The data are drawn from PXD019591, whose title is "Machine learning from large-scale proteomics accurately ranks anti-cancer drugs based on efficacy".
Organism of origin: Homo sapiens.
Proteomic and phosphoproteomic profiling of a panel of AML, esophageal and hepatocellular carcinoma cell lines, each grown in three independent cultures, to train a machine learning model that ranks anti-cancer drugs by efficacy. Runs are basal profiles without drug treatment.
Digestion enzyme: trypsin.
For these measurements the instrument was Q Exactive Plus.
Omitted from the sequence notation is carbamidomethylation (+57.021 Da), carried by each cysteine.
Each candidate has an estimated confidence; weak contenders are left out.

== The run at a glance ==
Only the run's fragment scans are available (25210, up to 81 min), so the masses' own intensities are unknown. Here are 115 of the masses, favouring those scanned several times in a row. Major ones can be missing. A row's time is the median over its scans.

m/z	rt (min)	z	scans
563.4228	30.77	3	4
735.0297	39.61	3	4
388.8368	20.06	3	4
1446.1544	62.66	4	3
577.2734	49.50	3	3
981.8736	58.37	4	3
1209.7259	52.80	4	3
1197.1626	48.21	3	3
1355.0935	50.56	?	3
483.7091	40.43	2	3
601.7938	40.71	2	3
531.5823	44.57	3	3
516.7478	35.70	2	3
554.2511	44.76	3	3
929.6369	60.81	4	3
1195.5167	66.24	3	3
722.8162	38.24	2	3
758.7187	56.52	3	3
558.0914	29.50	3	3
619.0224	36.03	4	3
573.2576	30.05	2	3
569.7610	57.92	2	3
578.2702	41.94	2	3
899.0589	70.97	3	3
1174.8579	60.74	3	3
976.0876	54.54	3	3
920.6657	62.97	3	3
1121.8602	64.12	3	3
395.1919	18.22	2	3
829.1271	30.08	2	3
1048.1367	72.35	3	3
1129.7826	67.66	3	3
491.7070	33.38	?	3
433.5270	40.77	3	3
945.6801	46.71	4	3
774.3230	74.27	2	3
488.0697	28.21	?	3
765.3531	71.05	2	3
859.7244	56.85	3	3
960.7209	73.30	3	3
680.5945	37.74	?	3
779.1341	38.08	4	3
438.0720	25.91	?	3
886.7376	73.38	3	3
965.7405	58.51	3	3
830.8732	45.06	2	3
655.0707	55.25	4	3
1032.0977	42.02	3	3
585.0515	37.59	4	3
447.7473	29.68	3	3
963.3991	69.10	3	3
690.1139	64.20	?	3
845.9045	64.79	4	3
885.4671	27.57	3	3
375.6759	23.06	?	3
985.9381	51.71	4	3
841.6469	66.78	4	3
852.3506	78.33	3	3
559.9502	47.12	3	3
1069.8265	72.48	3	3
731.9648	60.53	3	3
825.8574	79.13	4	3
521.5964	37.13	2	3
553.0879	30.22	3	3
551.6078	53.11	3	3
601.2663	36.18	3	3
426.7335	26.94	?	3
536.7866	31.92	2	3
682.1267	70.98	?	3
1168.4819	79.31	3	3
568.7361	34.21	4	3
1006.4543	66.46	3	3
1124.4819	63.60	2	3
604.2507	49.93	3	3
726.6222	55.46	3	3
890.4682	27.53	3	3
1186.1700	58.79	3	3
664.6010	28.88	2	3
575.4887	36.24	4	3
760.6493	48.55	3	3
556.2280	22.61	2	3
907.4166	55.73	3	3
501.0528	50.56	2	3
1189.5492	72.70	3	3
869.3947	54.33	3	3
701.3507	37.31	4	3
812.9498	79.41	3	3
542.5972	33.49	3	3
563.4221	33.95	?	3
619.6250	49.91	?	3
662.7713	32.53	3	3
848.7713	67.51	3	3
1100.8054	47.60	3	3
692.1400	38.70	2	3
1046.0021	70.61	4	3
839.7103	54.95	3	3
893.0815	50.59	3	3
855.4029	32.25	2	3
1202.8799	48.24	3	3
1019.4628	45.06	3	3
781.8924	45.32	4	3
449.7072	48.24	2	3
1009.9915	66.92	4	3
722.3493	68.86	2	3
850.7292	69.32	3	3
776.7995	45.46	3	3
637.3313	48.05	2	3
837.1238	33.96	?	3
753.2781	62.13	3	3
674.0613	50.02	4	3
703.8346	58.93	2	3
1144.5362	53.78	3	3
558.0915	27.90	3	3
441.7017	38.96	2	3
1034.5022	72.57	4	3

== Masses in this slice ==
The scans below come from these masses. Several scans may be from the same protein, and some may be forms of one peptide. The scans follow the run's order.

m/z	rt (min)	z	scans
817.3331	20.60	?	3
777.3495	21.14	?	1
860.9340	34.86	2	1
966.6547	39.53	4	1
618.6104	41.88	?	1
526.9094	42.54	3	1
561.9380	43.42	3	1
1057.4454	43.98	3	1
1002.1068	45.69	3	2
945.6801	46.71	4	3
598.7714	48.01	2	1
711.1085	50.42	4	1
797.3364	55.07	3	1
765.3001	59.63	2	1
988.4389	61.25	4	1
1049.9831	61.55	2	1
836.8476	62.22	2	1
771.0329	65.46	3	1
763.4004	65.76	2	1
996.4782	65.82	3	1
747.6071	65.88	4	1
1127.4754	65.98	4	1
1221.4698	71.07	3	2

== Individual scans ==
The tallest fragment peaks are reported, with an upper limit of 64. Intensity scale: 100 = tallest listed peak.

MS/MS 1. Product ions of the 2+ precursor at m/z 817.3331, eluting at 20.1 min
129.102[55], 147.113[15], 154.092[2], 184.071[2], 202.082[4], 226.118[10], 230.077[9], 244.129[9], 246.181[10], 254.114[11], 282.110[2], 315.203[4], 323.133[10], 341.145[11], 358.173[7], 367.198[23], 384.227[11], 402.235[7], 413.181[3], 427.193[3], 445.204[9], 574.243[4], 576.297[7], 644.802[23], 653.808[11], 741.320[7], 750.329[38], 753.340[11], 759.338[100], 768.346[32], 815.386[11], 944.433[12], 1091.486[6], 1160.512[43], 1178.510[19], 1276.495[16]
Potential peptides: {"NDKSEEEQSSSS(+79.97)VK": 0.90, "NDKSEEEQSSS(+79.97)SVK": 0.05}
From: Heterogeneous nuclear ribonucleoproteins C1/C2 (HNRNPC, P07910)
Peak identities for the leading candidate: 129.102 [y1-H2O+]; 147.113 [y1+]; 202.082 [a2+]; 230.077 [b2+]; 246.181 [y2+]; 315.203 [y3-H3PO4+]; 341.145 [b3-NH3+]; 358.173 [b3+]; 402.235 [y4-H3PO4+]; 413.181 [y3+]; 427.193 [b4-H2O+]; 445.204 [b4+]; 574.243 [b5+]; 576.297 [y6-H3PO4+]; 653.808 [y12-H3PO4++]; 768.346 [precursor-H3PO4++]; 1091.486 [y10-H3PO4+]; 1178.510 [y11-H3PO4+]; 1276.495 [y11+]

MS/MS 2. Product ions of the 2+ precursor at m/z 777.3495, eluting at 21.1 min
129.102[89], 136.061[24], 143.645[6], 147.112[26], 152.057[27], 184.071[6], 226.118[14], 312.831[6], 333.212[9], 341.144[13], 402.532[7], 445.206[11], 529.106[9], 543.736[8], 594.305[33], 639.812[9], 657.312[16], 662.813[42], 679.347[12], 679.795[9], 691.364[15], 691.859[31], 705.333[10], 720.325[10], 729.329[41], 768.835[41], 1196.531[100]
Against scan 1, the neutral mass is about 79.97 Da lighter. Recurring here: scan 1's b4+ and y1+. Moved by the same mass: that scan's y3+ to 333.212, y11+ to 1196.531.
Potential peptides: {"NDKSEEEQSSSSVK": 0.99}
From: Heterogeneous nuclear ribonucleoproteins C1/C2 (HNRNPC, P07910)
Peak identities: 129.102 [y1-H2O+]; 147.112 [y1+]; 333.212 [y3+]; 341.144 [b3-NH3+]; 445.206 [b4+]; 594.305 [y6+]; 662.813 [y12++]; 705.333 [y7-NH3+]; 720.325 [y13++]; 768.835 [precursor-NH3++]; 1196.531 [y11+]

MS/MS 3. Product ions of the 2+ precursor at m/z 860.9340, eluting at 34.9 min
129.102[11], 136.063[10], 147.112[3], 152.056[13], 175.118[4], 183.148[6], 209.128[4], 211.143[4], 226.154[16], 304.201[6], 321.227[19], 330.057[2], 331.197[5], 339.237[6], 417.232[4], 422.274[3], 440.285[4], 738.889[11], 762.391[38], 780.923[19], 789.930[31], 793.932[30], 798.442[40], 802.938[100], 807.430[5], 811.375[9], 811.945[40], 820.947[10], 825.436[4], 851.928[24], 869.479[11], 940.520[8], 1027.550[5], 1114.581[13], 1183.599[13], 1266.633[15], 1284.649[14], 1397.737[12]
Potential peptides: {"KPLTS(+79.97)SSAAPQRPIST": 0.95}
From: Microtubule-associated protein RP/EB family member 1 (MAPRE1, Q15691)
Peak identities: 183.148 [int(PL-CO)]; 209.128 [b2-NH3+]; 211.143 [int(PL)]; 226.154 [b2+]; 321.227 [b3-H2O+]; 339.237 [b3+]; 417.232 [y4+]; 422.274 [b4-H2O+]; 440.285 [b4+]; 798.442 [y7+]; 811.945 [precursor-H3PO4++]; 825.436 [b9-H3PO4+]; 851.928 [precursor-H2O++]; 869.479 [y8+]; 940.520 [y9+]; 1027.550 [y10+]; 1114.581 [y11+]; 1183.599 [y12-H3PO4+]; 1284.649 [y13-H3PO4+]; 1397.737 [y14-H3PO4+]

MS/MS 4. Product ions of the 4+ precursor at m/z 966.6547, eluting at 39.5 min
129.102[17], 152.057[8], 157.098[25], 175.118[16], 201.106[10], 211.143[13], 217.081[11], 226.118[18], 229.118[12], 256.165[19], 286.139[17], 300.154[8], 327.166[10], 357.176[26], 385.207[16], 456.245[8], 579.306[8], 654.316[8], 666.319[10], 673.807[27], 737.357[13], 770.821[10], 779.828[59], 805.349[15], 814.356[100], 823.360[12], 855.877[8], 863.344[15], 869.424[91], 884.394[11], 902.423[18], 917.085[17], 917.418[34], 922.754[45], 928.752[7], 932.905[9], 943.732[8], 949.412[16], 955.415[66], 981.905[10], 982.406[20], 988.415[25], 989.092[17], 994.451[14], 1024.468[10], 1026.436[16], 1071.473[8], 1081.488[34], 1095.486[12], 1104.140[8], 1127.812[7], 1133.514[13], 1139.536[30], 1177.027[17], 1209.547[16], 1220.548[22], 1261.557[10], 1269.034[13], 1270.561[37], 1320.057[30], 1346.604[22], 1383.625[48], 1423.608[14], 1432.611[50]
Potential peptides: {"VGVEASEETPQTSSSSARPGT(+79.97)PS(+79.97)DHQSQEASQFER": 0.60, "VGVEASEETPQTS(+79.97)SSSARPGTPS(+79.97)DHQSQEASQFER": 0.05, "VGVEASEETPQTSS(+79.97)SSARPGTPS(+79.97)DHQSQEASQFER": 0.05}
From: GRB10-interacting GYF protein 2 (GIGYF2, Q6Y7W6), if the peptide is right
Peak identities for the leading candidate: 129.102 [a2+]; 157.098 [b2+]; 175.118 [y1+]; 226.118 [y3++]; 256.165 [b3+]; 286.139 [int(GVE)]; 300.154 [int(VEA)]; 327.166 [int(TPQ)]; 357.176 [int(GVEA)]; 385.207 [b4+]; 456.245 [b5+]; 666.319 [y5+]; 673.807 [y11++]; 737.357 [y6+]; 814.356 [y14-H3PO4++]; 863.344 [y14++]; 884.394 [b9-H2O+]; 981.905 [y17-H3PO4++]; 982.406 [y17-H3PO4++ iso1]; 994.451 [y8+]; 1081.488 [y9+]; 1209.547 [y10+]; 1320.057 [y24-H3PO4++]; 1346.604 [y11+]; 1432.611 [y26-H3PO4++]

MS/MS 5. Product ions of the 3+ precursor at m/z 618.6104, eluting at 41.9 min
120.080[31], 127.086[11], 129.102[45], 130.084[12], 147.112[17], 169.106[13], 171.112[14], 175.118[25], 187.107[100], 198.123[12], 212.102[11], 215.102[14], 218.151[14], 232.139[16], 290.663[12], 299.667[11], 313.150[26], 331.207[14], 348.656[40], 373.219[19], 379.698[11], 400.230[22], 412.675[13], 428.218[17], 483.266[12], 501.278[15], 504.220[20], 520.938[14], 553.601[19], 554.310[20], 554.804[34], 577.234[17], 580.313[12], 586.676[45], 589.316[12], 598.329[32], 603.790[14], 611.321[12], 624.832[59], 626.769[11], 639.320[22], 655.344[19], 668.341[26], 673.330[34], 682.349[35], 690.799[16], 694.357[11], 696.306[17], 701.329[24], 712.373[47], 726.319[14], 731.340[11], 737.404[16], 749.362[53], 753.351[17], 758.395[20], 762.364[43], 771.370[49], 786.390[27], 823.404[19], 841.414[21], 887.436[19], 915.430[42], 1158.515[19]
Potential peptides: {"DVGRPNFEEGGPTS(+79.97)VGR": 0.95}
From: GRB10-interacting GYF protein 2 (GIGYF2, Q6Y7W6)
Peak identities: 120.080 [imm(F)]; 175.118 [y1+]; 187.107 [a2+]; 212.102 [int(PN)]; 215.102 [b2+]; 232.139 [y2+]; 299.667 [y6-H3PO4++]; 313.150 [int(GGPT)]; 331.207 [y3+]; 348.656 [y6++]; 400.230 [y4-H3PO4+]; 428.218 [b4+]; 501.278 [y5-H3PO4+]; 598.329 [y6-H3PO4+]; 611.321 [a6+]; 639.320 [b6+]; 655.344 [y7-H3PO4+]; 696.306 [y6+]; 712.373 [y8-H3PO4+]; 758.395 [a7+]; 771.370 [y15-H3PO4++]; 786.390 [b7+]; 841.414 [y9-H3PO4+]; 887.436 [a8+]; 915.430 [b8+]; 1158.515 [b11+]

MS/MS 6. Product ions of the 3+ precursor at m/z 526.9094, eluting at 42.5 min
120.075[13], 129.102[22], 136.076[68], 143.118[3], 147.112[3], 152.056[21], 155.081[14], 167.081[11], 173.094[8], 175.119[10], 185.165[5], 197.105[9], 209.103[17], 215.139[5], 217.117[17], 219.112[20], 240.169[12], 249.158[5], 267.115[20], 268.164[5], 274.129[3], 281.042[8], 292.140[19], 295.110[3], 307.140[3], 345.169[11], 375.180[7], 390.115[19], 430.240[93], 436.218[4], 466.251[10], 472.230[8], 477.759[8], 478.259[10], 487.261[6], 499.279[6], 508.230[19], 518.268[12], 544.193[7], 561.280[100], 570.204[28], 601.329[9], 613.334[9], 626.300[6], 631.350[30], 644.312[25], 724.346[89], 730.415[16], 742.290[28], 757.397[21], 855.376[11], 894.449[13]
Potential peptides: {"AHT(+79.97)PTPGIYMGRPT": 0.98}
From: Transformer-2 protein homolog alpha (TRA2A, Q13595)
Peak identities: 136.076 [imm(Y)]; 155.081 [int(PG)]; 209.103 [b2+]; 217.117 [y2+]; 267.115 [int(YM-CO)]; 268.164 [int(PGI)]; 292.140 [b3-H3PO4+]; 295.110 [int(YM)]; 345.169 [int(MGR)]; 390.115 [b3+]; 430.240 [y4+]; 508.230 [int(YMGR)]; 561.280 [y5+]; 570.204 [b5-H2O+]; 644.312 [b7-H3PO4+]; 724.346 [y6+]; 742.290 [b7+]; 757.397 [b8-H3PO4+]; 855.376 [b8+]; 894.449 [y8+]

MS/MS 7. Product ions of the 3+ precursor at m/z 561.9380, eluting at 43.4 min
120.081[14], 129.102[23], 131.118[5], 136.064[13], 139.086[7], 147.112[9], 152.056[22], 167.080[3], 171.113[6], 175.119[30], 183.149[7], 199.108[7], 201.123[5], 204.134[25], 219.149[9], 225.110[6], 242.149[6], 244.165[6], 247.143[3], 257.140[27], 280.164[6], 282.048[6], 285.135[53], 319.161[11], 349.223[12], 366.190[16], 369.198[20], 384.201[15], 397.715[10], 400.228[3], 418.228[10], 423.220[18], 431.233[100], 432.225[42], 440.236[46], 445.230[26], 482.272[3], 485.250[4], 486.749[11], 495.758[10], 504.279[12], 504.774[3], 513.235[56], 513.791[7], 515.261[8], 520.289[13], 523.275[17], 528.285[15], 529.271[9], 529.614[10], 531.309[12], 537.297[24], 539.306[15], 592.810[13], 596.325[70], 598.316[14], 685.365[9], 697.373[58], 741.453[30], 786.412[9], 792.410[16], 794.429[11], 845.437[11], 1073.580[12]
Potential peptides: {"HFVEPLS(+79.97)PTGVAGHR": 0.99}
From: Calmodulin-regulated spectrin-associated protein 1 (CAMSAP1, Q5T5Y3)
Peak identities: 120.081 [imm(F)]; 171.113 [int(VA)]; 175.119 [y1+]; 199.108 [int(PT)]; 219.149 [int(FV-CO)]; 247.143 [int(FV)]; 257.140 [a2+]; 285.135 [b2+]; 366.190 [b3-H2O+]; 369.198 [y3+]; 384.201 [b3+]; 397.715 [y8++]; 432.225 [y9-H3PO4++]; 440.236 [y4+]; 445.230 [b8-H3PO4++]; 485.250 [a4+]; 495.758 [b9-H3PO4++]; 513.235 [b4+]; 529.271 [precursor-H3PO4+++]; 537.297 [y11-H3PO4++]; 539.306 [y5+]; 596.325 [y6+]; 697.373 [y7+]; 792.410 [b7-H3PO4+]; 794.429 [y8+]; 1073.580 [y11-H3PO4+]

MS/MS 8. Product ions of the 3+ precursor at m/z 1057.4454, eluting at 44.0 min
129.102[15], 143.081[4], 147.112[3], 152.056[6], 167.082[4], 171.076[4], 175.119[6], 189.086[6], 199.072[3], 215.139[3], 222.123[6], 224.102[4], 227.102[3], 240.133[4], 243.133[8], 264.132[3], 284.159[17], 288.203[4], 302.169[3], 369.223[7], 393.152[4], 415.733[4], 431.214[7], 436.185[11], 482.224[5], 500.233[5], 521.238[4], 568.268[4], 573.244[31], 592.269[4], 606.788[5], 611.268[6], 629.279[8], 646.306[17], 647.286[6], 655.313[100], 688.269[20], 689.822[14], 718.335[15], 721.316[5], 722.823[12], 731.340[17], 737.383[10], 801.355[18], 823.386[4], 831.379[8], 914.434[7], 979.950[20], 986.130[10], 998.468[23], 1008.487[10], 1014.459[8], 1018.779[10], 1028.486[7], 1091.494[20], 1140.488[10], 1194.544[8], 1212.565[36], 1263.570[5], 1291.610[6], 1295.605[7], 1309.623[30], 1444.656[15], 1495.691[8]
Potential peptides: {"STLESEKPGS(+79.97)PEAAETS(+79.97)PPSNIIDHCEK": 0.95}
From: Remodeling and spacing factor 1 (RSF1, Q96T23)
Peak identities: 129.102 [y1-H2O+]; 143.081 [int(AA)]; 147.112 [y1+]; 171.076 [b2-H2O+]; 189.086 [b2+]; 215.139 [int(TL)]; 227.102 [int(PE)]; 243.133 [int(LE)]; 284.159 [b3-H2O+]; 302.169 [b3+]; 431.214 [b4+]; 436.185 [y3+]; 500.233 [b5-H2O+]; 573.244 [y4+]; 606.788 [y10++]; 629.279 [b6-H2O+]; 646.306 [y11-H2O++]; 647.286 [b6+]; 655.313 [y11++]; 688.269 [y5+]; 689.822 [y12-H3PO4++]; 801.355 [y6+]; 914.434 [y7+]; 998.468 [b10-H3PO4+]; 1028.486 [y8+]; 1194.544 [y10-H2O+]; 1212.565 [y10+]; 1291.610 [y11-H2O+]; 1295.605 [b13-H3PO4+]; 1309.623 [y11+]; 1495.691 [b15-H3PO4+]

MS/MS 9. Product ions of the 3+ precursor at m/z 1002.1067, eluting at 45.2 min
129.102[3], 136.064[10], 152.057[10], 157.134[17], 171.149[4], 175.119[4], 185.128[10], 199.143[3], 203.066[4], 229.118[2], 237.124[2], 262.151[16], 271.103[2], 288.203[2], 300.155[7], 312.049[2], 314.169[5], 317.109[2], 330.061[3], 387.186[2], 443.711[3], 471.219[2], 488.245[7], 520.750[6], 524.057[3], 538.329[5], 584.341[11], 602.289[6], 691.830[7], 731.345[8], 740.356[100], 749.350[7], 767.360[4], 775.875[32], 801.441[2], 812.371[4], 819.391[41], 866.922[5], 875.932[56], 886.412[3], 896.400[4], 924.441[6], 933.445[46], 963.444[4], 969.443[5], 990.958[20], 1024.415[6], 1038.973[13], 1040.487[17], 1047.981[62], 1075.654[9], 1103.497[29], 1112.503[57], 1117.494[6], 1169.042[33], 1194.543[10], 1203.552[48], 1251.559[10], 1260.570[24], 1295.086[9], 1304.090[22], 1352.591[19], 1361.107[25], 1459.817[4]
Potential peptides: {"ALDSNS(+79.97)LENDDLSAPGREPGHFNPESR": 0.99}
From: Leucine-rich repeat flightless-interacting protein 1 (LRRFIP1, Q32MZ4)
Peak identities: 157.134 [a2+]; 175.119 [y1+]; 185.128 [b2+]; 203.066 [int(DS)]; 229.118 [int(LD)]; 262.151 [y2+]; 300.155 [b3+]; 317.109 [int(DSN)]; 387.186 [b4+]; 443.711 [y7++]; 471.219 [y4-NH3+]; 488.245 [y4+]; 520.750 [y9++]; 602.289 [y5+]; 691.830 [y12++]; 731.345 [y6-H2O+]; 740.356 [y13++]; 749.350 [y6+]; 767.360 [y14-NH3++]; 775.875 [y14++]; 812.371 [b8-H3PO4+]; 819.391 [y15++]; 866.922 [y16-H2O++]; 875.932 [y16++]; 886.412 [y7+]; 924.441 [y17-H2O++]; 933.445 [y17++]; 969.443 [precursor-H3PO4+++]; 990.958 [y18++]; 1038.973 [y19-H2O++]; 1040.487 [y9+]; 1047.981 [y19++]; 1103.497 [y20-H2O++]; 1112.503 [y20++]; 1169.042 [y21++]; 1203.552 [y22-H3PO4++]; 1260.570 [y23-H3PO4++]; 1304.090 [y24-H3PO4++]

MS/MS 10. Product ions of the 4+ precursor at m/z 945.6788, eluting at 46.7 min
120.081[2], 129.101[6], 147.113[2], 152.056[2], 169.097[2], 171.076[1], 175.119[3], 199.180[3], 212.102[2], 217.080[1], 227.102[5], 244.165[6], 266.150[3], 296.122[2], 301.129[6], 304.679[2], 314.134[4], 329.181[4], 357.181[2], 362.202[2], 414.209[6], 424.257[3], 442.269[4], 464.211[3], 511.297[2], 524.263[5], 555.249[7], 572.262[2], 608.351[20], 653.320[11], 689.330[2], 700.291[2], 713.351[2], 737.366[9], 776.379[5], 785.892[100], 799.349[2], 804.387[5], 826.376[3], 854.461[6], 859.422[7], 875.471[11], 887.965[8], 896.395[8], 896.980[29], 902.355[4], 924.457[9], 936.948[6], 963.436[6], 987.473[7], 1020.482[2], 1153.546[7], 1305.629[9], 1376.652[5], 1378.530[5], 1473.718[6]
Potential peptides: {"AGQGTSAPPEAS(+79.97)PTAAPESSTSFPPAPTSGMSHPPPAAR": 0.60, "AGQGTS(+79.97)APPEASPTAAPESSTSFPPAPTSGMSHPPPAAR": 0.15, "AGQGTSAPPEASPT(+79.97)AAPESSTSFPPAPTSGMSHPPPAAR": 0.05}
From: UV excision repair protein RAD23 homolog A (RAD23A, P54725), if the peptide is right
Peak identities for the leading candidate: 120.081 [imm(F)]; 169.097 [int(AP)]; 175.119 [y1+]; 217.080 [int(ES)]; 227.102 [int(PE)]; 266.150 [int(APP)]; 296.122 [int(PES-H2O)]; 304.679 [y6++]; 314.134 [int(PES)]; 511.297 [y5+]; 524.263 [y16+++]; 555.249 [b7-H2O+]; 608.351 [y6+]; 653.320 [y13++]; 737.366 [y15++]; 785.892 [y16++]; 859.422 [y17++]; 1153.546 [y23++]; 1305.629 [y13+]; 1473.718 [y15+]

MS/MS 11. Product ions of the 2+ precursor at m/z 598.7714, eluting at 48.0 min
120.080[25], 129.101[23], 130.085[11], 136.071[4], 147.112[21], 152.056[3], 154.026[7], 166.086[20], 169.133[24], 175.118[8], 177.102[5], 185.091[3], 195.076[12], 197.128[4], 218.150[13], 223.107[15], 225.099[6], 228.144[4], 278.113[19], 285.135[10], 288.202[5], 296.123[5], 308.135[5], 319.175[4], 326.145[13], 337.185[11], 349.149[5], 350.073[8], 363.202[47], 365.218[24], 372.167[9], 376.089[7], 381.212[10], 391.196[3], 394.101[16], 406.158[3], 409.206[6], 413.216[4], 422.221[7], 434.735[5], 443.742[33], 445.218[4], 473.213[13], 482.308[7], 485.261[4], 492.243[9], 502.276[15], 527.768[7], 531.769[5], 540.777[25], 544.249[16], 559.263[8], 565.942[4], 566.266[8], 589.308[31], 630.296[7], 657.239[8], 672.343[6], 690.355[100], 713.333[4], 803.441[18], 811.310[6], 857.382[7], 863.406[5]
Potential peptides: {"(-17.03)-QT(+79.97)TITSHFAK": 0.60, "(-17.03)-QTT(+79.97)ITSHFAK": 0.40}
From: DNA (cytosine-5)-methyltransferase 1 (DNMT1, P26358)
Peak identities for the leading candidate: 120.080 [imm(F)]; 129.101 [y1-H2O+]; 130.085 [y1-NH3+]; 147.112 [y1+]; 195.076 [b2-H3PO4+]; 218.150 [y2+]; 225.099 [int(SH)]; 285.135 [int(HF)]; 296.123 [b3-H3PO4+]; 308.135 [int(TSH-H2O)]; 326.145 [int(TSH)]; 365.218 [y3+]; 372.167 [int(SHF)]; 376.089 [b3-H2O+]; 394.101 [b3+]; 409.206 [b4-H3PO4+]; 443.742 [y8-H2O++]; 473.213 [int(TSHF)]; 502.276 [y4+]; 589.308 [y5+]; 672.343 [y6-H2O+]; 690.355 [y6+]; 803.441 [y7+]

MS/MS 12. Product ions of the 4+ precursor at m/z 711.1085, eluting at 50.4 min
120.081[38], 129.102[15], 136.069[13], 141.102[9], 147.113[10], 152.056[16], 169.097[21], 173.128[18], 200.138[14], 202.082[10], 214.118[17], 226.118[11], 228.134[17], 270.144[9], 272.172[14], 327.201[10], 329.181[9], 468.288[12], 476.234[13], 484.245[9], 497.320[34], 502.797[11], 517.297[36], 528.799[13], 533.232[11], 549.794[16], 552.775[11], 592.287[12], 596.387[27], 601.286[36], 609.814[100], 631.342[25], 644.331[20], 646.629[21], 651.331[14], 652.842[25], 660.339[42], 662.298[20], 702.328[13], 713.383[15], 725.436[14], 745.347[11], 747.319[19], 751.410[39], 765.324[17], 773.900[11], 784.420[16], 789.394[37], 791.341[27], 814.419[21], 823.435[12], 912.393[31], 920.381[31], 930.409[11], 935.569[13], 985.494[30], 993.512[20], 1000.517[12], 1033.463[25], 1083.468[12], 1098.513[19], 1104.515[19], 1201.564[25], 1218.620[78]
Potential peptides: {"S(+79.97)ISKDSLASNIVNLTPQNQPHPTATK": 0.55, "SIS(+79.97)KDSLASNIVNLTPQNQPHPTATK": 0.20, "SISKDS(+79.97)LASNIVNLTPQNQPHPTATK": 0.15}
From: Calmodulin-regulated spectrin-associated protein 1 (CAMSAP1, Q5T5Y3)
Peak identities for the leading candidate: 129.102 [y1-H2O+]; 147.113 [y1+]; 270.144 [b3-H3PO4+]; 327.201 [int(NIV)]; 329.181 [int(NLT)]; 517.297 [y5+]; 533.232 [b10-H2O++]; 549.794 [b11-H3PO4++]; 552.775 [y10-NH3++]; 609.814 [y11++]; 651.331 [y12-H2O++]; 660.339 [y12++]; 702.328 [int(PQNQPH)]; 713.383 [b7-H3PO4+]; 751.410 [y7+]; 773.900 [y14++]; 784.420 [b8-H3PO4+]; 823.435 [y15++]; 985.494 [b10-H3PO4+]; 993.512 [y9+]; 1083.468 [b10+]; 1218.620 [y11+]

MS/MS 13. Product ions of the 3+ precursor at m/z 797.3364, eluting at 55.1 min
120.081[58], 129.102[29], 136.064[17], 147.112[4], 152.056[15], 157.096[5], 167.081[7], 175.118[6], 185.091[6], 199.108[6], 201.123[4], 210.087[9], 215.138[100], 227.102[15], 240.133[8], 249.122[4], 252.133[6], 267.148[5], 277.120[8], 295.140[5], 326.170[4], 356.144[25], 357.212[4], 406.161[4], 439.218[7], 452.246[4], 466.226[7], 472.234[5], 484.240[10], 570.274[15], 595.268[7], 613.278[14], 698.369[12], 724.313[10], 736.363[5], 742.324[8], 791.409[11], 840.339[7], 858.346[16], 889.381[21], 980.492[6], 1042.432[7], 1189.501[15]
Potential peptides: {"KLDDDSDS(+79.97)PSFFEEKPEEPV": 0.70, "KLDDDS(+79.97)DSPSFFEEKPEEPV": 0.15, "KLDDDSDSPS(+79.97)FFEEKPEEPV": 0.05}
From: Activity-dependent neuroprotector homeobox protein (ADNP, Q9H2P0)
Peak identities for the leading candidate: 120.081 [imm(F)]; 157.096 [int(PS-CO)]; 167.081 [int(PS-H2O)]; 185.091 [int(PS)]; 199.108 [int(PE-CO)]; 215.138 [y2+]; 227.102 [int(PE)]; 267.148 [int(FF-CO)]; 295.140 [int(FF)]; 326.170 [y3-H2O+]; 356.144 [int(PEE)]; 357.212 [b3+]; 406.161 [int(FEE)]; 472.234 [b4+]; 484.240 [int(EEKP)]; 570.274 [y5+]; 698.369 [y6+]; 858.346 [b8-H3PO4+]; 1042.432 [b10-H3PO4+]; 1189.501 [b11-H3PO4+]

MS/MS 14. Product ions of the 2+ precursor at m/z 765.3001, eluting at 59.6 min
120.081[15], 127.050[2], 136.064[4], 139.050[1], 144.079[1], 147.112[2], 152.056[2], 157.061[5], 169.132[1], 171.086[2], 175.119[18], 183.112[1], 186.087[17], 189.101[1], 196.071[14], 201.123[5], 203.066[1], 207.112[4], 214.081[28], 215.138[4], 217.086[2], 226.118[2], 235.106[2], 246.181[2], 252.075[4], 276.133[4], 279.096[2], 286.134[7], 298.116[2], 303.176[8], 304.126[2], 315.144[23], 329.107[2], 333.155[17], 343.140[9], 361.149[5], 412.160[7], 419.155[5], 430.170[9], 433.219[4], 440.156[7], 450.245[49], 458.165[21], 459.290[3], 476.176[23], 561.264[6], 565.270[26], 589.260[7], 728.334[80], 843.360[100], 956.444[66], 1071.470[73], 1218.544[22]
Potential peptides: {"GS(+79.97)SFDLDYDFQR": 0.75, "GSS(+79.97)FDLDYDFQR": 0.25}
From: a variant or close relative of Heterogeneous nuclear ribonucleoproteins C1/C2 (HNRNPC, P07910)
Peak identities for the leading candidate: 120.081 [imm(F)]; 127.050 [b2-H3PO4+]; 175.119 [y1+]; 207.112 [int(SF-CO)]; 214.081 [b3-H3PO4+]; 235.106 [int(SF)]; 276.133 [int(FQ)]; 279.096 [int(DY)]; 303.176 [y2+]; 361.149 [b4-H3PO4+]; 433.219 [y3-NH3+]; 450.245 [y3+]; 476.176 [b5-H3PO4+]; 565.270 [y4+]; 589.260 [b6-H3PO4+]; 728.334 [y5+]; 843.360 [y6+]; 956.444 [y7+]; 1071.470 [y8+]; 1218.544 [y9+]

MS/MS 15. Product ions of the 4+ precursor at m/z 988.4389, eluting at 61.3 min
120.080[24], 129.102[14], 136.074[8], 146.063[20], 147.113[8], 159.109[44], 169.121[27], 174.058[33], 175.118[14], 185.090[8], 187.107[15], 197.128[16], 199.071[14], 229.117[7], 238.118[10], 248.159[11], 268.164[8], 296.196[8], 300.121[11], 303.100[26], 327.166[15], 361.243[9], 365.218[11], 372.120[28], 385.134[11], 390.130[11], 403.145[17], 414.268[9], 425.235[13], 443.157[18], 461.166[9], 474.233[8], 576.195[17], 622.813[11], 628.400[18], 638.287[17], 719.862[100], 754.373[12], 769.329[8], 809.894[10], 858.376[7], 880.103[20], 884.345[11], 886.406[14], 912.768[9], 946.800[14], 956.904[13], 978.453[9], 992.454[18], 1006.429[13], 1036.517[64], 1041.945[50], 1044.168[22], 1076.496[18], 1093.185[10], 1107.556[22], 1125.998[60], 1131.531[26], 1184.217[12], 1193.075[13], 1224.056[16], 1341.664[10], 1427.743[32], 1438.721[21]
Potential peptides: {"(+42.01)-MESADFYEAEPRPPMSSHLQS(+79.97)PPHAPSSAAFGFPR": 0.85}
From: CCAAT/enhancer-binding protein alpha (CEBPA, P49715)
Peak identities: 120.080 [imm(F)]; 136.074 [imm(Y)]; 146.063 [a1+]; 174.058 [b1+]; 175.118 [y1+]; 185.090 [int(PS)]; 303.100 [b2+]; 372.120 [b3-H2O+]; 390.130 [b3+]; 403.145 [int(ESAD)]; 443.157 [b4-H2O+]; 461.166 [b4+]; 576.195 [b5+]; 622.813 [y12++]; 719.862 [y14++]; 754.373 [y15-H3PO4++]; 858.376 [y16-H2O++]; 912.768 [y25+++]; 992.454 [y18++]; 1036.517 [y10+]; 1107.556 [y11+]; 1193.075 [y23-H3PO4++]; 1341.664 [y13+]; 1438.721 [y14+]

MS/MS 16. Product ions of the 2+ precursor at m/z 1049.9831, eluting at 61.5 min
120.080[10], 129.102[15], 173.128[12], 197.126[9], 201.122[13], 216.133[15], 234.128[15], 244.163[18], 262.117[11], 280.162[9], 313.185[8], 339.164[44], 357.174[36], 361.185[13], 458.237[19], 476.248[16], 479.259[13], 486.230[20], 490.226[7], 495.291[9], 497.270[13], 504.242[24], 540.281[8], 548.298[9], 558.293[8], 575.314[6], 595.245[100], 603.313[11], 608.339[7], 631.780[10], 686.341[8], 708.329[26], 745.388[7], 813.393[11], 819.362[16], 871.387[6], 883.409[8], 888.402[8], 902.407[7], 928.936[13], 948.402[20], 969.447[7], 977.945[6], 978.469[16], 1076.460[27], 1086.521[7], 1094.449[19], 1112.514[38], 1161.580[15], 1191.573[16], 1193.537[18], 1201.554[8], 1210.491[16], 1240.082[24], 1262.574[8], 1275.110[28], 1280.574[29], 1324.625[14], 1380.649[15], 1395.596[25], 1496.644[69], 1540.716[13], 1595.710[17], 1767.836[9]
Potential peptides: {"ELNFVTDSVEQELPSS(+79.97)PK": 0.95}
From: Centrosomal protein of 76 kDa (CEP76, Q8TAP6)
Peak identities: 120.080 [imm(F)]; 129.102 [y1-H2O+]; 173.128 [int(VT-CO)]; 201.122 [int(VT)]; 244.163 [y2+]; 262.117 [int(NF)]; 313.185 [y3-H3PO4+]; 339.164 [b3-H2O+]; 357.174 [b3+]; 361.185 [int(NFV)]; 476.248 [a4+]; 486.230 [b4-H2O+]; 497.270 [y5-H3PO4+]; 504.242 [b4+]; 575.314 [a5+]; 595.245 [y5+]; 603.313 [b5+]; 631.780 [y11-H2O++]; 686.341 [b6-H2O+]; 708.329 [y6+]; 819.362 [y7-H2O+]; 888.402 [b8-H2O+]; 948.402 [y8-NH3+]; 1076.460 [y9-H2O+]; 1193.537 [y10+]; 1262.574 [b11+]; 1280.574 [y11+]; 1395.596 [y12+]; 1496.644 [y13+]; 1595.710 [y14+]

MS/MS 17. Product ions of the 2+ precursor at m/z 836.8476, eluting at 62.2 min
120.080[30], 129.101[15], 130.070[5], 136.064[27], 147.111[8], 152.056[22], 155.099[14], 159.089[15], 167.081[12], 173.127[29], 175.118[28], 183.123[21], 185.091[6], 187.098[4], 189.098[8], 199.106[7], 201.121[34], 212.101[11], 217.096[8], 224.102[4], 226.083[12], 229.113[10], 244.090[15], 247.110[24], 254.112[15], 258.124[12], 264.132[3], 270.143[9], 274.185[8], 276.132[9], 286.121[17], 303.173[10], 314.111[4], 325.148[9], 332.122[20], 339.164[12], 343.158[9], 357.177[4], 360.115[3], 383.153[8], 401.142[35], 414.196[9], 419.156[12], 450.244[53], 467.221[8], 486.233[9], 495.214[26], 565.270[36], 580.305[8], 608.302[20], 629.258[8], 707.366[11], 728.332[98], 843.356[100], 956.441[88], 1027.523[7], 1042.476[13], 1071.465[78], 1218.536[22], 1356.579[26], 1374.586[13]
Potential peptides: {"LSS(+79.97)SFDLDYDFQR": 0.70, "LSSS(+79.97)FDLDYDFQR": 0.25}
From: Heterogeneous nuclear ribonucleoproteins C1/C2 (HNRNPC, P07910)
Peak identities for the leading candidate: 120.080 [imm(F)]; 173.127 [a2+]; 175.118 [y1+]; 201.121 [b2+]; 270.143 [b3-H3PO4+]; 276.132 [int(FQ)]; 303.173 [y2+]; 357.177 [b4-H3PO4+]; 450.244 [y3+]; 565.270 [y4+]; 728.332 [y5+]; 843.356 [y6+]; 956.441 [y7+]; 1071.465 [y8+]; 1218.536 [y9+]; 1374.586 [y11-H3PO4+]

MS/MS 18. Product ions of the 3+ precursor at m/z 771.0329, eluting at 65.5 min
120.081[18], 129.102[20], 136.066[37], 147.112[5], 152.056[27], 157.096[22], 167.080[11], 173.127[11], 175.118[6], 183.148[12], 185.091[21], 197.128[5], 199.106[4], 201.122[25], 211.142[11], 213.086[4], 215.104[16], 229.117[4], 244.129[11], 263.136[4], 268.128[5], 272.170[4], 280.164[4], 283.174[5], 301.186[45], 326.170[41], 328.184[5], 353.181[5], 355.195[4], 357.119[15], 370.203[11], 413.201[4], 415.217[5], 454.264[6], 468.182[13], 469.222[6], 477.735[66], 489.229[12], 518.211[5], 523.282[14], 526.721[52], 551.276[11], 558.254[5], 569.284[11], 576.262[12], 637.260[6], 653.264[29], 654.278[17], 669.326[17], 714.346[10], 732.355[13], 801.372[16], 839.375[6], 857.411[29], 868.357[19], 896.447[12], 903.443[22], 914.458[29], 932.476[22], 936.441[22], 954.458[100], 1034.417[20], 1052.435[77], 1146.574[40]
Potential peptides: {"VGSPLDYSLVDLPSTNGQS(+79.97)PGK": 0.99}
From: Remodeling and spacing factor 1 (RSF1, Q96T23)
Peak identities: 129.102 [a2+]; 147.112 [y1+]; 157.096 [b2+]; 167.080 [int(SP-H2O)]; 173.127 [int(SL-CO)]; 183.148 [int(PL-CO)]; 185.091 [int(SP)]; 201.122 [int(SL)]; 211.142 [int(PL)]; 215.104 [int(VD)]; 229.117 [int(LD)]; 244.129 [b3+]; 283.174 [y3-H2O+]; 301.186 [y3+]; 326.170 [int(PLD)]; 328.184 [int(LVD)]; 355.195 [int(GSPL)]; 370.203 [y4-H3PO4+]; 413.201 [int(SPLD)]; 415.217 [int(SLVD)]; 454.264 [b5+]; 468.182 [y4+]; 477.735 [y10-H3PO4++]; 489.229 [int(PLDY)]; 518.211 [y10-NH3++]; 526.721 [y10++]; 551.276 [b6-H2O+]; 569.284 [b6+]; 576.262 [int(PLDYS)]; 653.264 [y6+]; 669.326 [y7-H3PO4+]; 714.346 [b7-H2O+]; 732.355 [b7+]; 801.372 [b8-H2O+]; 857.411 [y9-H3PO4+]; 868.357 [y8+]; 914.458 [b9-H2O+]; 932.476 [b9+]; 954.458 [y10-H3PO4+]; 1034.417 [y10-H2O+]; 1052.435 [y10+]; 1146.574 [b11+]

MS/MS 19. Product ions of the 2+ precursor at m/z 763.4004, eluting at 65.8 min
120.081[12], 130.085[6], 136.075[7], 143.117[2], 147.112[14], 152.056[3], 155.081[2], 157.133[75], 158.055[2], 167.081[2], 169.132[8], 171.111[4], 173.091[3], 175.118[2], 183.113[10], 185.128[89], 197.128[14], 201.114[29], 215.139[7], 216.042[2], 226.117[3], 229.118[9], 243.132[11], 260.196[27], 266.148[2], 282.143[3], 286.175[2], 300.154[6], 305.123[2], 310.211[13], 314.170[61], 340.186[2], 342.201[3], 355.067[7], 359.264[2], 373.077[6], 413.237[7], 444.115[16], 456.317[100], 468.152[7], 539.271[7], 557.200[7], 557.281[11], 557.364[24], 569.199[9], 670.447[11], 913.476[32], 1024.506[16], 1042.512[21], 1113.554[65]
Potential peptides: {"ALEVAEY(+79.97)LTPVLK": 0.99}
From: Ubiquitin-like-conjugating enzyme ATG3 (ATG3, Q9NT62)
Peak identities: 130.085 [y1-NH3+]; 136.075 [imm(Y)]; 143.117 [int(VA-CO)]; 147.112 [y1+]; 157.133 [a2+]; 169.132 [int(PV-CO)]; 171.111 [int(VA)]; 185.128 [b2+]; 197.128 [int(PV)]; 215.139 [int(LT)]; 216.042 [imm(Y(ph))]; 229.118 [int(EV)]; 243.132 [int(LE)]; 260.196 [y2+]; 282.143 [int(EVA-H2O)]; 286.175 [a3+]; 300.154 [int(EVA)]; 310.211 [int(PVL)]; 314.170 [b3+]; 342.201 [int(LEV)]; 355.067 [int(EY(+79.97)-H2O)]; 359.264 [y3+]; 373.077 [int(EY(+79.97))]; 413.237 [b4+]; 444.115 [int(AEY(+79.97))]; 456.317 [y4+]; 557.200 [int(AEY(+79.97)L)]; 557.281 [y9++]; 557.364 [y5+]; 670.447 [y6+]; 913.476 [y7+]; 1024.506 [y8-H2O+]; 1042.512 [y8+]; 1113.554 [y9+]

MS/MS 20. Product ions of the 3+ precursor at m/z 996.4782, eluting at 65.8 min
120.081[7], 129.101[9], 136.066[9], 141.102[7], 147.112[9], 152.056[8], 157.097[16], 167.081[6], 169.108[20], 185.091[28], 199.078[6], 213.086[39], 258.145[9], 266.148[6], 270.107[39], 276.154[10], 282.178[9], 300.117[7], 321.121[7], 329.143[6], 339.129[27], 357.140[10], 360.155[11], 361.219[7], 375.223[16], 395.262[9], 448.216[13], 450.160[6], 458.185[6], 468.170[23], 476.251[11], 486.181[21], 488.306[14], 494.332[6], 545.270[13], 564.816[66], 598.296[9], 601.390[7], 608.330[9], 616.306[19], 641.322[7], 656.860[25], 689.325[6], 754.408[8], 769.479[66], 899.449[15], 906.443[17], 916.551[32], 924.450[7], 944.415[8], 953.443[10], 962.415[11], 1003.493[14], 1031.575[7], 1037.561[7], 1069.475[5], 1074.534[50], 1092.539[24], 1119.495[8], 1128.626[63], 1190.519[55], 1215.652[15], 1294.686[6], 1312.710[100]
Potential peptides: {"APPPPSS(+79.97)PPPGGAPDGSEPSPDFPALLVEK": 0.75, "APPPPS(+79.97)SPPPGGAPDGSEPSPDFPALLVEK": 0.20}
From: Phosphatidylinositol 3-kinase regulatory subunit beta (PIK3R2, O00459)
Peak identities for the leading candidate: 120.081 [imm(F)]; 129.101 [y1-H2O+]; 141.102 [a2+]; 147.112 [y1+]; 157.097 [int(PS-CO)]; 167.081 [int(PS-H2O)]; 185.091 [int(PS)]; 213.086 [int(PD)]; 258.145 [y2-H2O+]; 266.148 [b3+]; 270.107 [int(PDG)]; 276.154 [y2+]; 282.178 [int(PAL)]; 300.117 [int(SPD)]; 357.140 [int(PDGS)]; 360.155 [int(PDF)]; 375.223 [y3+]; 395.262 [int(PALL)]; 476.251 [int(PPPPS)]; 486.181 [int(PDGSE)]; 488.306 [y4+]; 494.332 [int(PALLV)]; 564.816 [y10++]; 601.390 [y5+]; 608.330 [y11++]; 616.306 [b7-H3PO4+]; 656.860 [y12++]; 769.479 [y7+]; 899.449 [y17++]; 916.551 [y8+]; 1031.575 [y9+]; 1092.539 [b13-H3PO4+]; 1128.626 [y10+]; 1190.519 [b13+]; 1215.652 [y11+]; 1312.710 [y12+]

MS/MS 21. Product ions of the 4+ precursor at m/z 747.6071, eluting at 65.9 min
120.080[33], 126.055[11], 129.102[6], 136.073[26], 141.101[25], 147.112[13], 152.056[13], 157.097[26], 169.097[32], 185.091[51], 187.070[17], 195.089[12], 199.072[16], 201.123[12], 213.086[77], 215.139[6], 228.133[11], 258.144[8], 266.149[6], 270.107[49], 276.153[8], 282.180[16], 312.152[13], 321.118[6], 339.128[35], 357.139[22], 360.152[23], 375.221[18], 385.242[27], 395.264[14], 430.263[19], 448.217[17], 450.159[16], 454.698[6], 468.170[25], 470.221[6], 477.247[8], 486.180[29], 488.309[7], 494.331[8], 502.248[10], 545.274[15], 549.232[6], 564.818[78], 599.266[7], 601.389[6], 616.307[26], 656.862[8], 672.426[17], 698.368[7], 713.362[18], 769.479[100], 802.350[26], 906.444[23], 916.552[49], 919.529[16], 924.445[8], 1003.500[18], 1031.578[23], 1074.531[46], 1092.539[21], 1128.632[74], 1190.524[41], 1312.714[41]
Potential peptides: {"APPPPSS(+79.97)PPPGGAPDGSEPSPDFPALLVEK": 0.80, "APPPPS(+79.97)SPPPGGAPDGSEPSPDFPALLVEK": 0.15}
From: Phosphatidylinositol 3-kinase regulatory subunit beta (PIK3R2, O00459)
Peak identities for the leading candidate: 120.080 [imm(F)]; 129.102 [y1-H2O+]; 141.101 [a2+]; 147.112 [y1+]; 157.097 [int(PS-CO)]; 169.097 [b2+]; 185.091 [int(PS)]; 213.086 [int(PD)]; 258.144 [y2-H2O+]; 266.149 [b3+]; 270.107 [int(PDG)]; 276.153 [y2+]; 282.180 [int(PAL)]; 357.139 [int(PDGS)]; 360.152 [int(PDF)]; 375.221 [y3+]; 385.242 [y7++]; 395.264 [int(PALL)]; 477.247 [int(PPPGGA)]; 486.180 [int(PDGSE)]; 488.309 [y4+]; 494.331 [int(PALLV)]; 564.818 [y10++]; 601.389 [y5+]; 616.307 [b7-H3PO4+]; 656.862 [y12++]; 672.426 [y6+]; 713.362 [b8-H3PO4+]; 769.479 [y7+]; 916.552 [y8+]; 1031.578 [y9+]; 1092.539 [b13-H3PO4+]; 1128.632 [y10+]; 1190.524 [b13+]; 1312.714 [y12+]

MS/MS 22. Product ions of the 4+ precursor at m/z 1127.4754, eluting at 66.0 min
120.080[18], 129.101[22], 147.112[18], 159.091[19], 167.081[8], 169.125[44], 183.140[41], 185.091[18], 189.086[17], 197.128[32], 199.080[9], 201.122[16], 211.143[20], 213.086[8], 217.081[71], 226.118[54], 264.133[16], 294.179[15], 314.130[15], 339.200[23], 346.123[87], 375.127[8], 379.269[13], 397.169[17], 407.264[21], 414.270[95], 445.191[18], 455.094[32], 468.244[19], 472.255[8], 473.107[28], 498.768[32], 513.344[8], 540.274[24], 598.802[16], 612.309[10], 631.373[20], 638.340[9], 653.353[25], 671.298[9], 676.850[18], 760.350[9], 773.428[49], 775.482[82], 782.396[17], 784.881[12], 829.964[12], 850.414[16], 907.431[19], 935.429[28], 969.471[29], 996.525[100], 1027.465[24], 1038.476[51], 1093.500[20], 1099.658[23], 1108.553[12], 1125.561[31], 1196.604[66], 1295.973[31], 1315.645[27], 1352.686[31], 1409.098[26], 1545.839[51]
Potential peptides: {"LSNPQIEWQNS(+79.97)TIDS(+79.97)EDGEQFDNMTDGVAEPMHGSLAGVK": 0.45, "LSNPQIEWQNS(+79.97)T(+79.97)IDSEDGEQFDNMTDGVAEPMHGSLAGVK": 0.25, "LSNPQIEWQNST(+79.97)IDS(+79.97)EDGEQFDNMTDGVAEPMHGSLAGVK": 0.20}
From: Activity-dependent neuroprotector homeobox protein (ADNP, Q9H2P0)
Peak identities for the leading candidate: 120.080 [imm(F)]; 129.101 [y1-H2O+]; 147.112 [y1+]; 159.091 [imm(W)]; 201.122 [b2+]; 339.200 [int(PQI)]; 468.244 [int(PQIE)]; 498.768 [y10++]; 540.274 [b5+]; 598.802 [y12++]; 631.373 [y7+]; 653.353 [b6+]; 676.850 [y14++]; 782.396 [b7+]; 784.881 [y16++]; 850.414 [y17++]; 907.431 [y18++]; 996.525 [y10+]; 1038.476 [y20++]; 1093.500 [y21-H2O++]; 1108.553 [y11-NH3+]; 1125.561 [y11+]; 1196.604 [y12+]; 1352.686 [y14+]

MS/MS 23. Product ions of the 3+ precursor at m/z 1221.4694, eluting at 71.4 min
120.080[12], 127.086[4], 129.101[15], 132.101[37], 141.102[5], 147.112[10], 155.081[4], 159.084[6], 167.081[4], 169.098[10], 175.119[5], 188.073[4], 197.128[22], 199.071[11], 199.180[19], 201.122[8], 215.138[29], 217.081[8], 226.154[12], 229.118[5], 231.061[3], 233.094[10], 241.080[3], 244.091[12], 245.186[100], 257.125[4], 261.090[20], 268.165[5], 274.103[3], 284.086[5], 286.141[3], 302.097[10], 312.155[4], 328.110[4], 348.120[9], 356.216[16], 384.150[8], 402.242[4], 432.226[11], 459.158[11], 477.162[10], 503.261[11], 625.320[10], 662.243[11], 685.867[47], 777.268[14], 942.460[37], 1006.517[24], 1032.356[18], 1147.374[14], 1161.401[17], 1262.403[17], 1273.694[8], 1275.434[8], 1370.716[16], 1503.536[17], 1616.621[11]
Potential peptides: {"MESEGGADDS(+79.97)AEEGDLLDDDDNEDRGDDQLELI": 0.90}
From: Heterogeneous nuclear ribonucleoproteins C1/C2 (HNRNPC, P07910)
Peak identities: 132.101 [y1+]; 233.094 [a2+]; 244.091 [int(EGG)]; 245.186 [y2+]; 261.090 [b2+]; 274.103 [int(SEG)]; 302.097 [int(ADD)]; 348.120 [b3+]; 356.216 [y3-H2O+]; 459.158 [b4-H2O+]; 477.162 [b4+]; 662.243 [b7+]; 777.268 [b8+]; 1032.356 [b11-H3PO4+]; 1161.401 [b12-H3PO4+]

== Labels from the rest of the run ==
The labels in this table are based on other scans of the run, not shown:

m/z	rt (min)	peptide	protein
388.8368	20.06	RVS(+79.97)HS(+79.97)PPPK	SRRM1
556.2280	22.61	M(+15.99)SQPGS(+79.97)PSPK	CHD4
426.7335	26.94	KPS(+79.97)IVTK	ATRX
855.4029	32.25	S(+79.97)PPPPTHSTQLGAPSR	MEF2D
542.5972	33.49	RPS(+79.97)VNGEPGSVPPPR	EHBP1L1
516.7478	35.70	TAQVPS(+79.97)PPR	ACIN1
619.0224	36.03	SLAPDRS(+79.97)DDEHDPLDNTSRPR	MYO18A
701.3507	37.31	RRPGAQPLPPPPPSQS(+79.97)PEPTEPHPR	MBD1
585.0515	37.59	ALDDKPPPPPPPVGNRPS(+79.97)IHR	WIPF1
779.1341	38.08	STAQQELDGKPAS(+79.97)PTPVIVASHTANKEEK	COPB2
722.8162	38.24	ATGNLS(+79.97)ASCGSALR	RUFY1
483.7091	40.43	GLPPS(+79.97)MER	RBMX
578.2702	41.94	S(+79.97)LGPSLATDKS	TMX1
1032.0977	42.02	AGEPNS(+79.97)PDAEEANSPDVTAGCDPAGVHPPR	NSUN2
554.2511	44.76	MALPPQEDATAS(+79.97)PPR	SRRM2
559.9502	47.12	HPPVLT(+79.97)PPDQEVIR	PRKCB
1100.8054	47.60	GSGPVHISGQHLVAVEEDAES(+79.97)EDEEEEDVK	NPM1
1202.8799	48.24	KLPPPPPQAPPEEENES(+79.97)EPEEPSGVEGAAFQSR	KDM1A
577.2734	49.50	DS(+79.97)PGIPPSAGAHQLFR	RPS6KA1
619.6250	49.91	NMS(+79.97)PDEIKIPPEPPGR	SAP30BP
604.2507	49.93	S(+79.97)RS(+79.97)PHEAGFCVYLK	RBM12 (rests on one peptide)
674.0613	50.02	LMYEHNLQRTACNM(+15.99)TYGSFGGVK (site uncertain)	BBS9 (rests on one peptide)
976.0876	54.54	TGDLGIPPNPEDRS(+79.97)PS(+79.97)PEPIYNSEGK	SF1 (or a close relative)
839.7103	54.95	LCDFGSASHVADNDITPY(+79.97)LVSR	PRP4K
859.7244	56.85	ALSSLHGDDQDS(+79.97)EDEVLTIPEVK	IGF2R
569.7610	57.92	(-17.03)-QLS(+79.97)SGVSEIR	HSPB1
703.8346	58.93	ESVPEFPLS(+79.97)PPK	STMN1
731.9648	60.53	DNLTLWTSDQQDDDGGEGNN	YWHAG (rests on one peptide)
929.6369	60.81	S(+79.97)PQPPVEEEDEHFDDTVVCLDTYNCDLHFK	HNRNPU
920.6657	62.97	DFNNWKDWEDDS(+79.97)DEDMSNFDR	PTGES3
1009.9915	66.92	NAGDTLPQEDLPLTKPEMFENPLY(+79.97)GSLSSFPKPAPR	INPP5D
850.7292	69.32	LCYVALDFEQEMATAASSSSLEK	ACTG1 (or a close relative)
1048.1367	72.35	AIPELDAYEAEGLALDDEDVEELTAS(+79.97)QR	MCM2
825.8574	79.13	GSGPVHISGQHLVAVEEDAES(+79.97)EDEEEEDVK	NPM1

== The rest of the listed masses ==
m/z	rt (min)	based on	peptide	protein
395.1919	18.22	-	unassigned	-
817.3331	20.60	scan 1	NDKSEEEQSSSS(+79.97)VK (site uncertain)	HNRNPC
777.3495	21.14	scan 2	NDKSEEEQSSSSVK	HNRNPC
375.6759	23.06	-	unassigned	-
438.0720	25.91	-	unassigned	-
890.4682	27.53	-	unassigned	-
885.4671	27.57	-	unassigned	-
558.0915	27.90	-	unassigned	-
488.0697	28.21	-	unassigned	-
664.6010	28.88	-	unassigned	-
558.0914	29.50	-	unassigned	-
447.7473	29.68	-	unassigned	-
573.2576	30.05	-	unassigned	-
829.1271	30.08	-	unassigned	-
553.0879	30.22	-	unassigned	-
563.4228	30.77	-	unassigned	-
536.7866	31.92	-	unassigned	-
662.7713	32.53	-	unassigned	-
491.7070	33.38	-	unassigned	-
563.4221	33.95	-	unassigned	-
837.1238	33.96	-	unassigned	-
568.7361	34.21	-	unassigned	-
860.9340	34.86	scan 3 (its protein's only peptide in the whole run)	KPLTS(+79.97)SSAAPQRPIST	MAPRE1 (rests on one peptide)
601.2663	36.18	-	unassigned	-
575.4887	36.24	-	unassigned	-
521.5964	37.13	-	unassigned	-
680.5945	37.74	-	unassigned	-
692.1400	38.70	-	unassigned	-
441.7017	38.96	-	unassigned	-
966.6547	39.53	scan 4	VGVEASEETPQTSSSSARPGT(+79.97)PS(+79.97)DHQSQEASQFER (uncertain)	GIGYF2, if the peptide is right
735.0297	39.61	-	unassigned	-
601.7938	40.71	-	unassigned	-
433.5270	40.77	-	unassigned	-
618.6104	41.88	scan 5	DVGRPNFEEGGPTS(+79.97)VGR	GIGYF2
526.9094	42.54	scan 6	AHT(+79.97)PTPGIYMGRPT	TRA2A
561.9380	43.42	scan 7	HFVEPLS(+79.97)PTGVAGHR	CAMSAP1
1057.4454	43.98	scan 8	STLESEKPGS(+79.97)PEAAETS(+79.97)PPSNIIDHCEK	RSF1
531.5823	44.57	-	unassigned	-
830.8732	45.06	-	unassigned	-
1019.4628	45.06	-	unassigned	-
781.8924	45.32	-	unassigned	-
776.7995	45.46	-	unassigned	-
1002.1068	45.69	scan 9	ALDSNS(+79.97)LENDDLSAPGREPGHFNPESR	LRRFIP1
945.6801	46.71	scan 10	AGQGTSAPPEAS(+79.97)PTAAPESSTSFPPAPTSGMSHPPPAAR (uncertain)	RAD23A, if the peptide is right
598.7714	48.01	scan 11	(-17.03)-QT(+79.97)TITSHFAK (site uncertain)	DNMT1
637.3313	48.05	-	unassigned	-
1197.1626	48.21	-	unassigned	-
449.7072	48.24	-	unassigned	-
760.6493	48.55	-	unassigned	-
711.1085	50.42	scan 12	S(+79.97)ISKDSLASNIVNLTPQNQPHPTATK (site uncertain)	CAMSAP1
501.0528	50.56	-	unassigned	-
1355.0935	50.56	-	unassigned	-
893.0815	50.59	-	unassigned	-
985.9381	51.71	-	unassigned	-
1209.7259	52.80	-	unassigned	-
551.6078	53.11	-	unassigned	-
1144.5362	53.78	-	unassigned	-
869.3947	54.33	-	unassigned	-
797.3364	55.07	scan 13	KLDDDSDS(+79.97)PSFFEEKPEEPV (site uncertain)	ADNP
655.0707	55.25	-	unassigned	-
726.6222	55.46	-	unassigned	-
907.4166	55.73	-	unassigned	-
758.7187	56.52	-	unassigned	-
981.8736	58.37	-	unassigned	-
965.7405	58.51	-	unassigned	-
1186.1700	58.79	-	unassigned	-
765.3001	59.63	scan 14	GS(+79.97)SFDLDYDFQR (site uncertain)	a variant or close relative of HNRNPC
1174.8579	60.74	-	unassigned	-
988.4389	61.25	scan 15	(+42.01)-MESADFYEAEPRPPMSSHLQS(+79.97)PPHAPSSAAFGFPR	CEBPA
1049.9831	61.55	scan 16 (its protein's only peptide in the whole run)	ELNFVTDSVEQELPSS(+79.97)PK	CEP76 (rests on one peptide)
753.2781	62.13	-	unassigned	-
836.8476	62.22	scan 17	LSS(+79.97)SFDLDYDFQR (site uncertain)	HNRNPC
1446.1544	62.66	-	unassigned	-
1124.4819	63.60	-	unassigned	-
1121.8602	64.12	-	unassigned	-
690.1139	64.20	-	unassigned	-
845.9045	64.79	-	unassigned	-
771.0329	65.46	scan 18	VGSPLDYSLVDLPSTNGQS(+79.97)PGK	RSF1
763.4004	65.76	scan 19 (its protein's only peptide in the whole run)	ALEVAEY(+79.97)LTPVLK	ATG3 (rests on one peptide)
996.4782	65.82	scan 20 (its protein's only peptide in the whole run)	APPPPSS(+79.97)PPPGGAPDGSEPSPDFPALLVEK (site uncertain)	PIK3R2 (rests on one peptide)
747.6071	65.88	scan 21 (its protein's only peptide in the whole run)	APPPPSS(+79.97)PPPGGAPDGSEPSPDFPALLVEK (site uncertain)	PIK3R2 (rests on one peptide)
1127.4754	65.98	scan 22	LSNPQIEWQNS(+79.97)TIDS(+79.97)EDGEQFDNMTDGVAEPMHGSLAGVK (site uncertain)	ADNP
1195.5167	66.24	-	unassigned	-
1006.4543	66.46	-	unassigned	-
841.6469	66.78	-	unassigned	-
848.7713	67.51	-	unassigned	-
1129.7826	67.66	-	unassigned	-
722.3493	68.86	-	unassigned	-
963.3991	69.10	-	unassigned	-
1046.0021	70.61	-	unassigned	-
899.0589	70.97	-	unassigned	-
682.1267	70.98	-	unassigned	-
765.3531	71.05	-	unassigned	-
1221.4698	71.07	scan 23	MESEGGADDS(+79.97)AEEGDLLDDDDNEDRGDDQLELI	HNRNPC
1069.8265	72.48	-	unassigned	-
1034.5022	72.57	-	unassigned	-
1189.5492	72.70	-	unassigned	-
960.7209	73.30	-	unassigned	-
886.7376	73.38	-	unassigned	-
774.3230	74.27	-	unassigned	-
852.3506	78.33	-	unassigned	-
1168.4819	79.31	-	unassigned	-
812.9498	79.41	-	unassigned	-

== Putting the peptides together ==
- Scans 1, 2, 14, 17 and 23: 4 peptides of Heterogeneous nuclear ribonucleoproteins C1/C2 (HNRNPC, P07910) or of its close relatives.
- Scans 7 and 12: 2 peptides of Calmodulin-regulated spectrin-associated protein 1 (CAMSAP1, Q5T5Y3). These scans cover residues 498-523 and 1074-1088 of its 1602 residues.
- Scans 8 and 18: 2 peptides of Remodeling and spacing factor 1 (RSF1, Q96T23). These scans cover residues 613-640 and 1357-1378 of its 1441 residues.
- Scans 13 and 22: 2 peptides of Activity-dependent neuroprotector homeobox protein (ADNP, Q9H2P0). These scans cover residues 731-750 and 1057-1096 of its 1102 residues.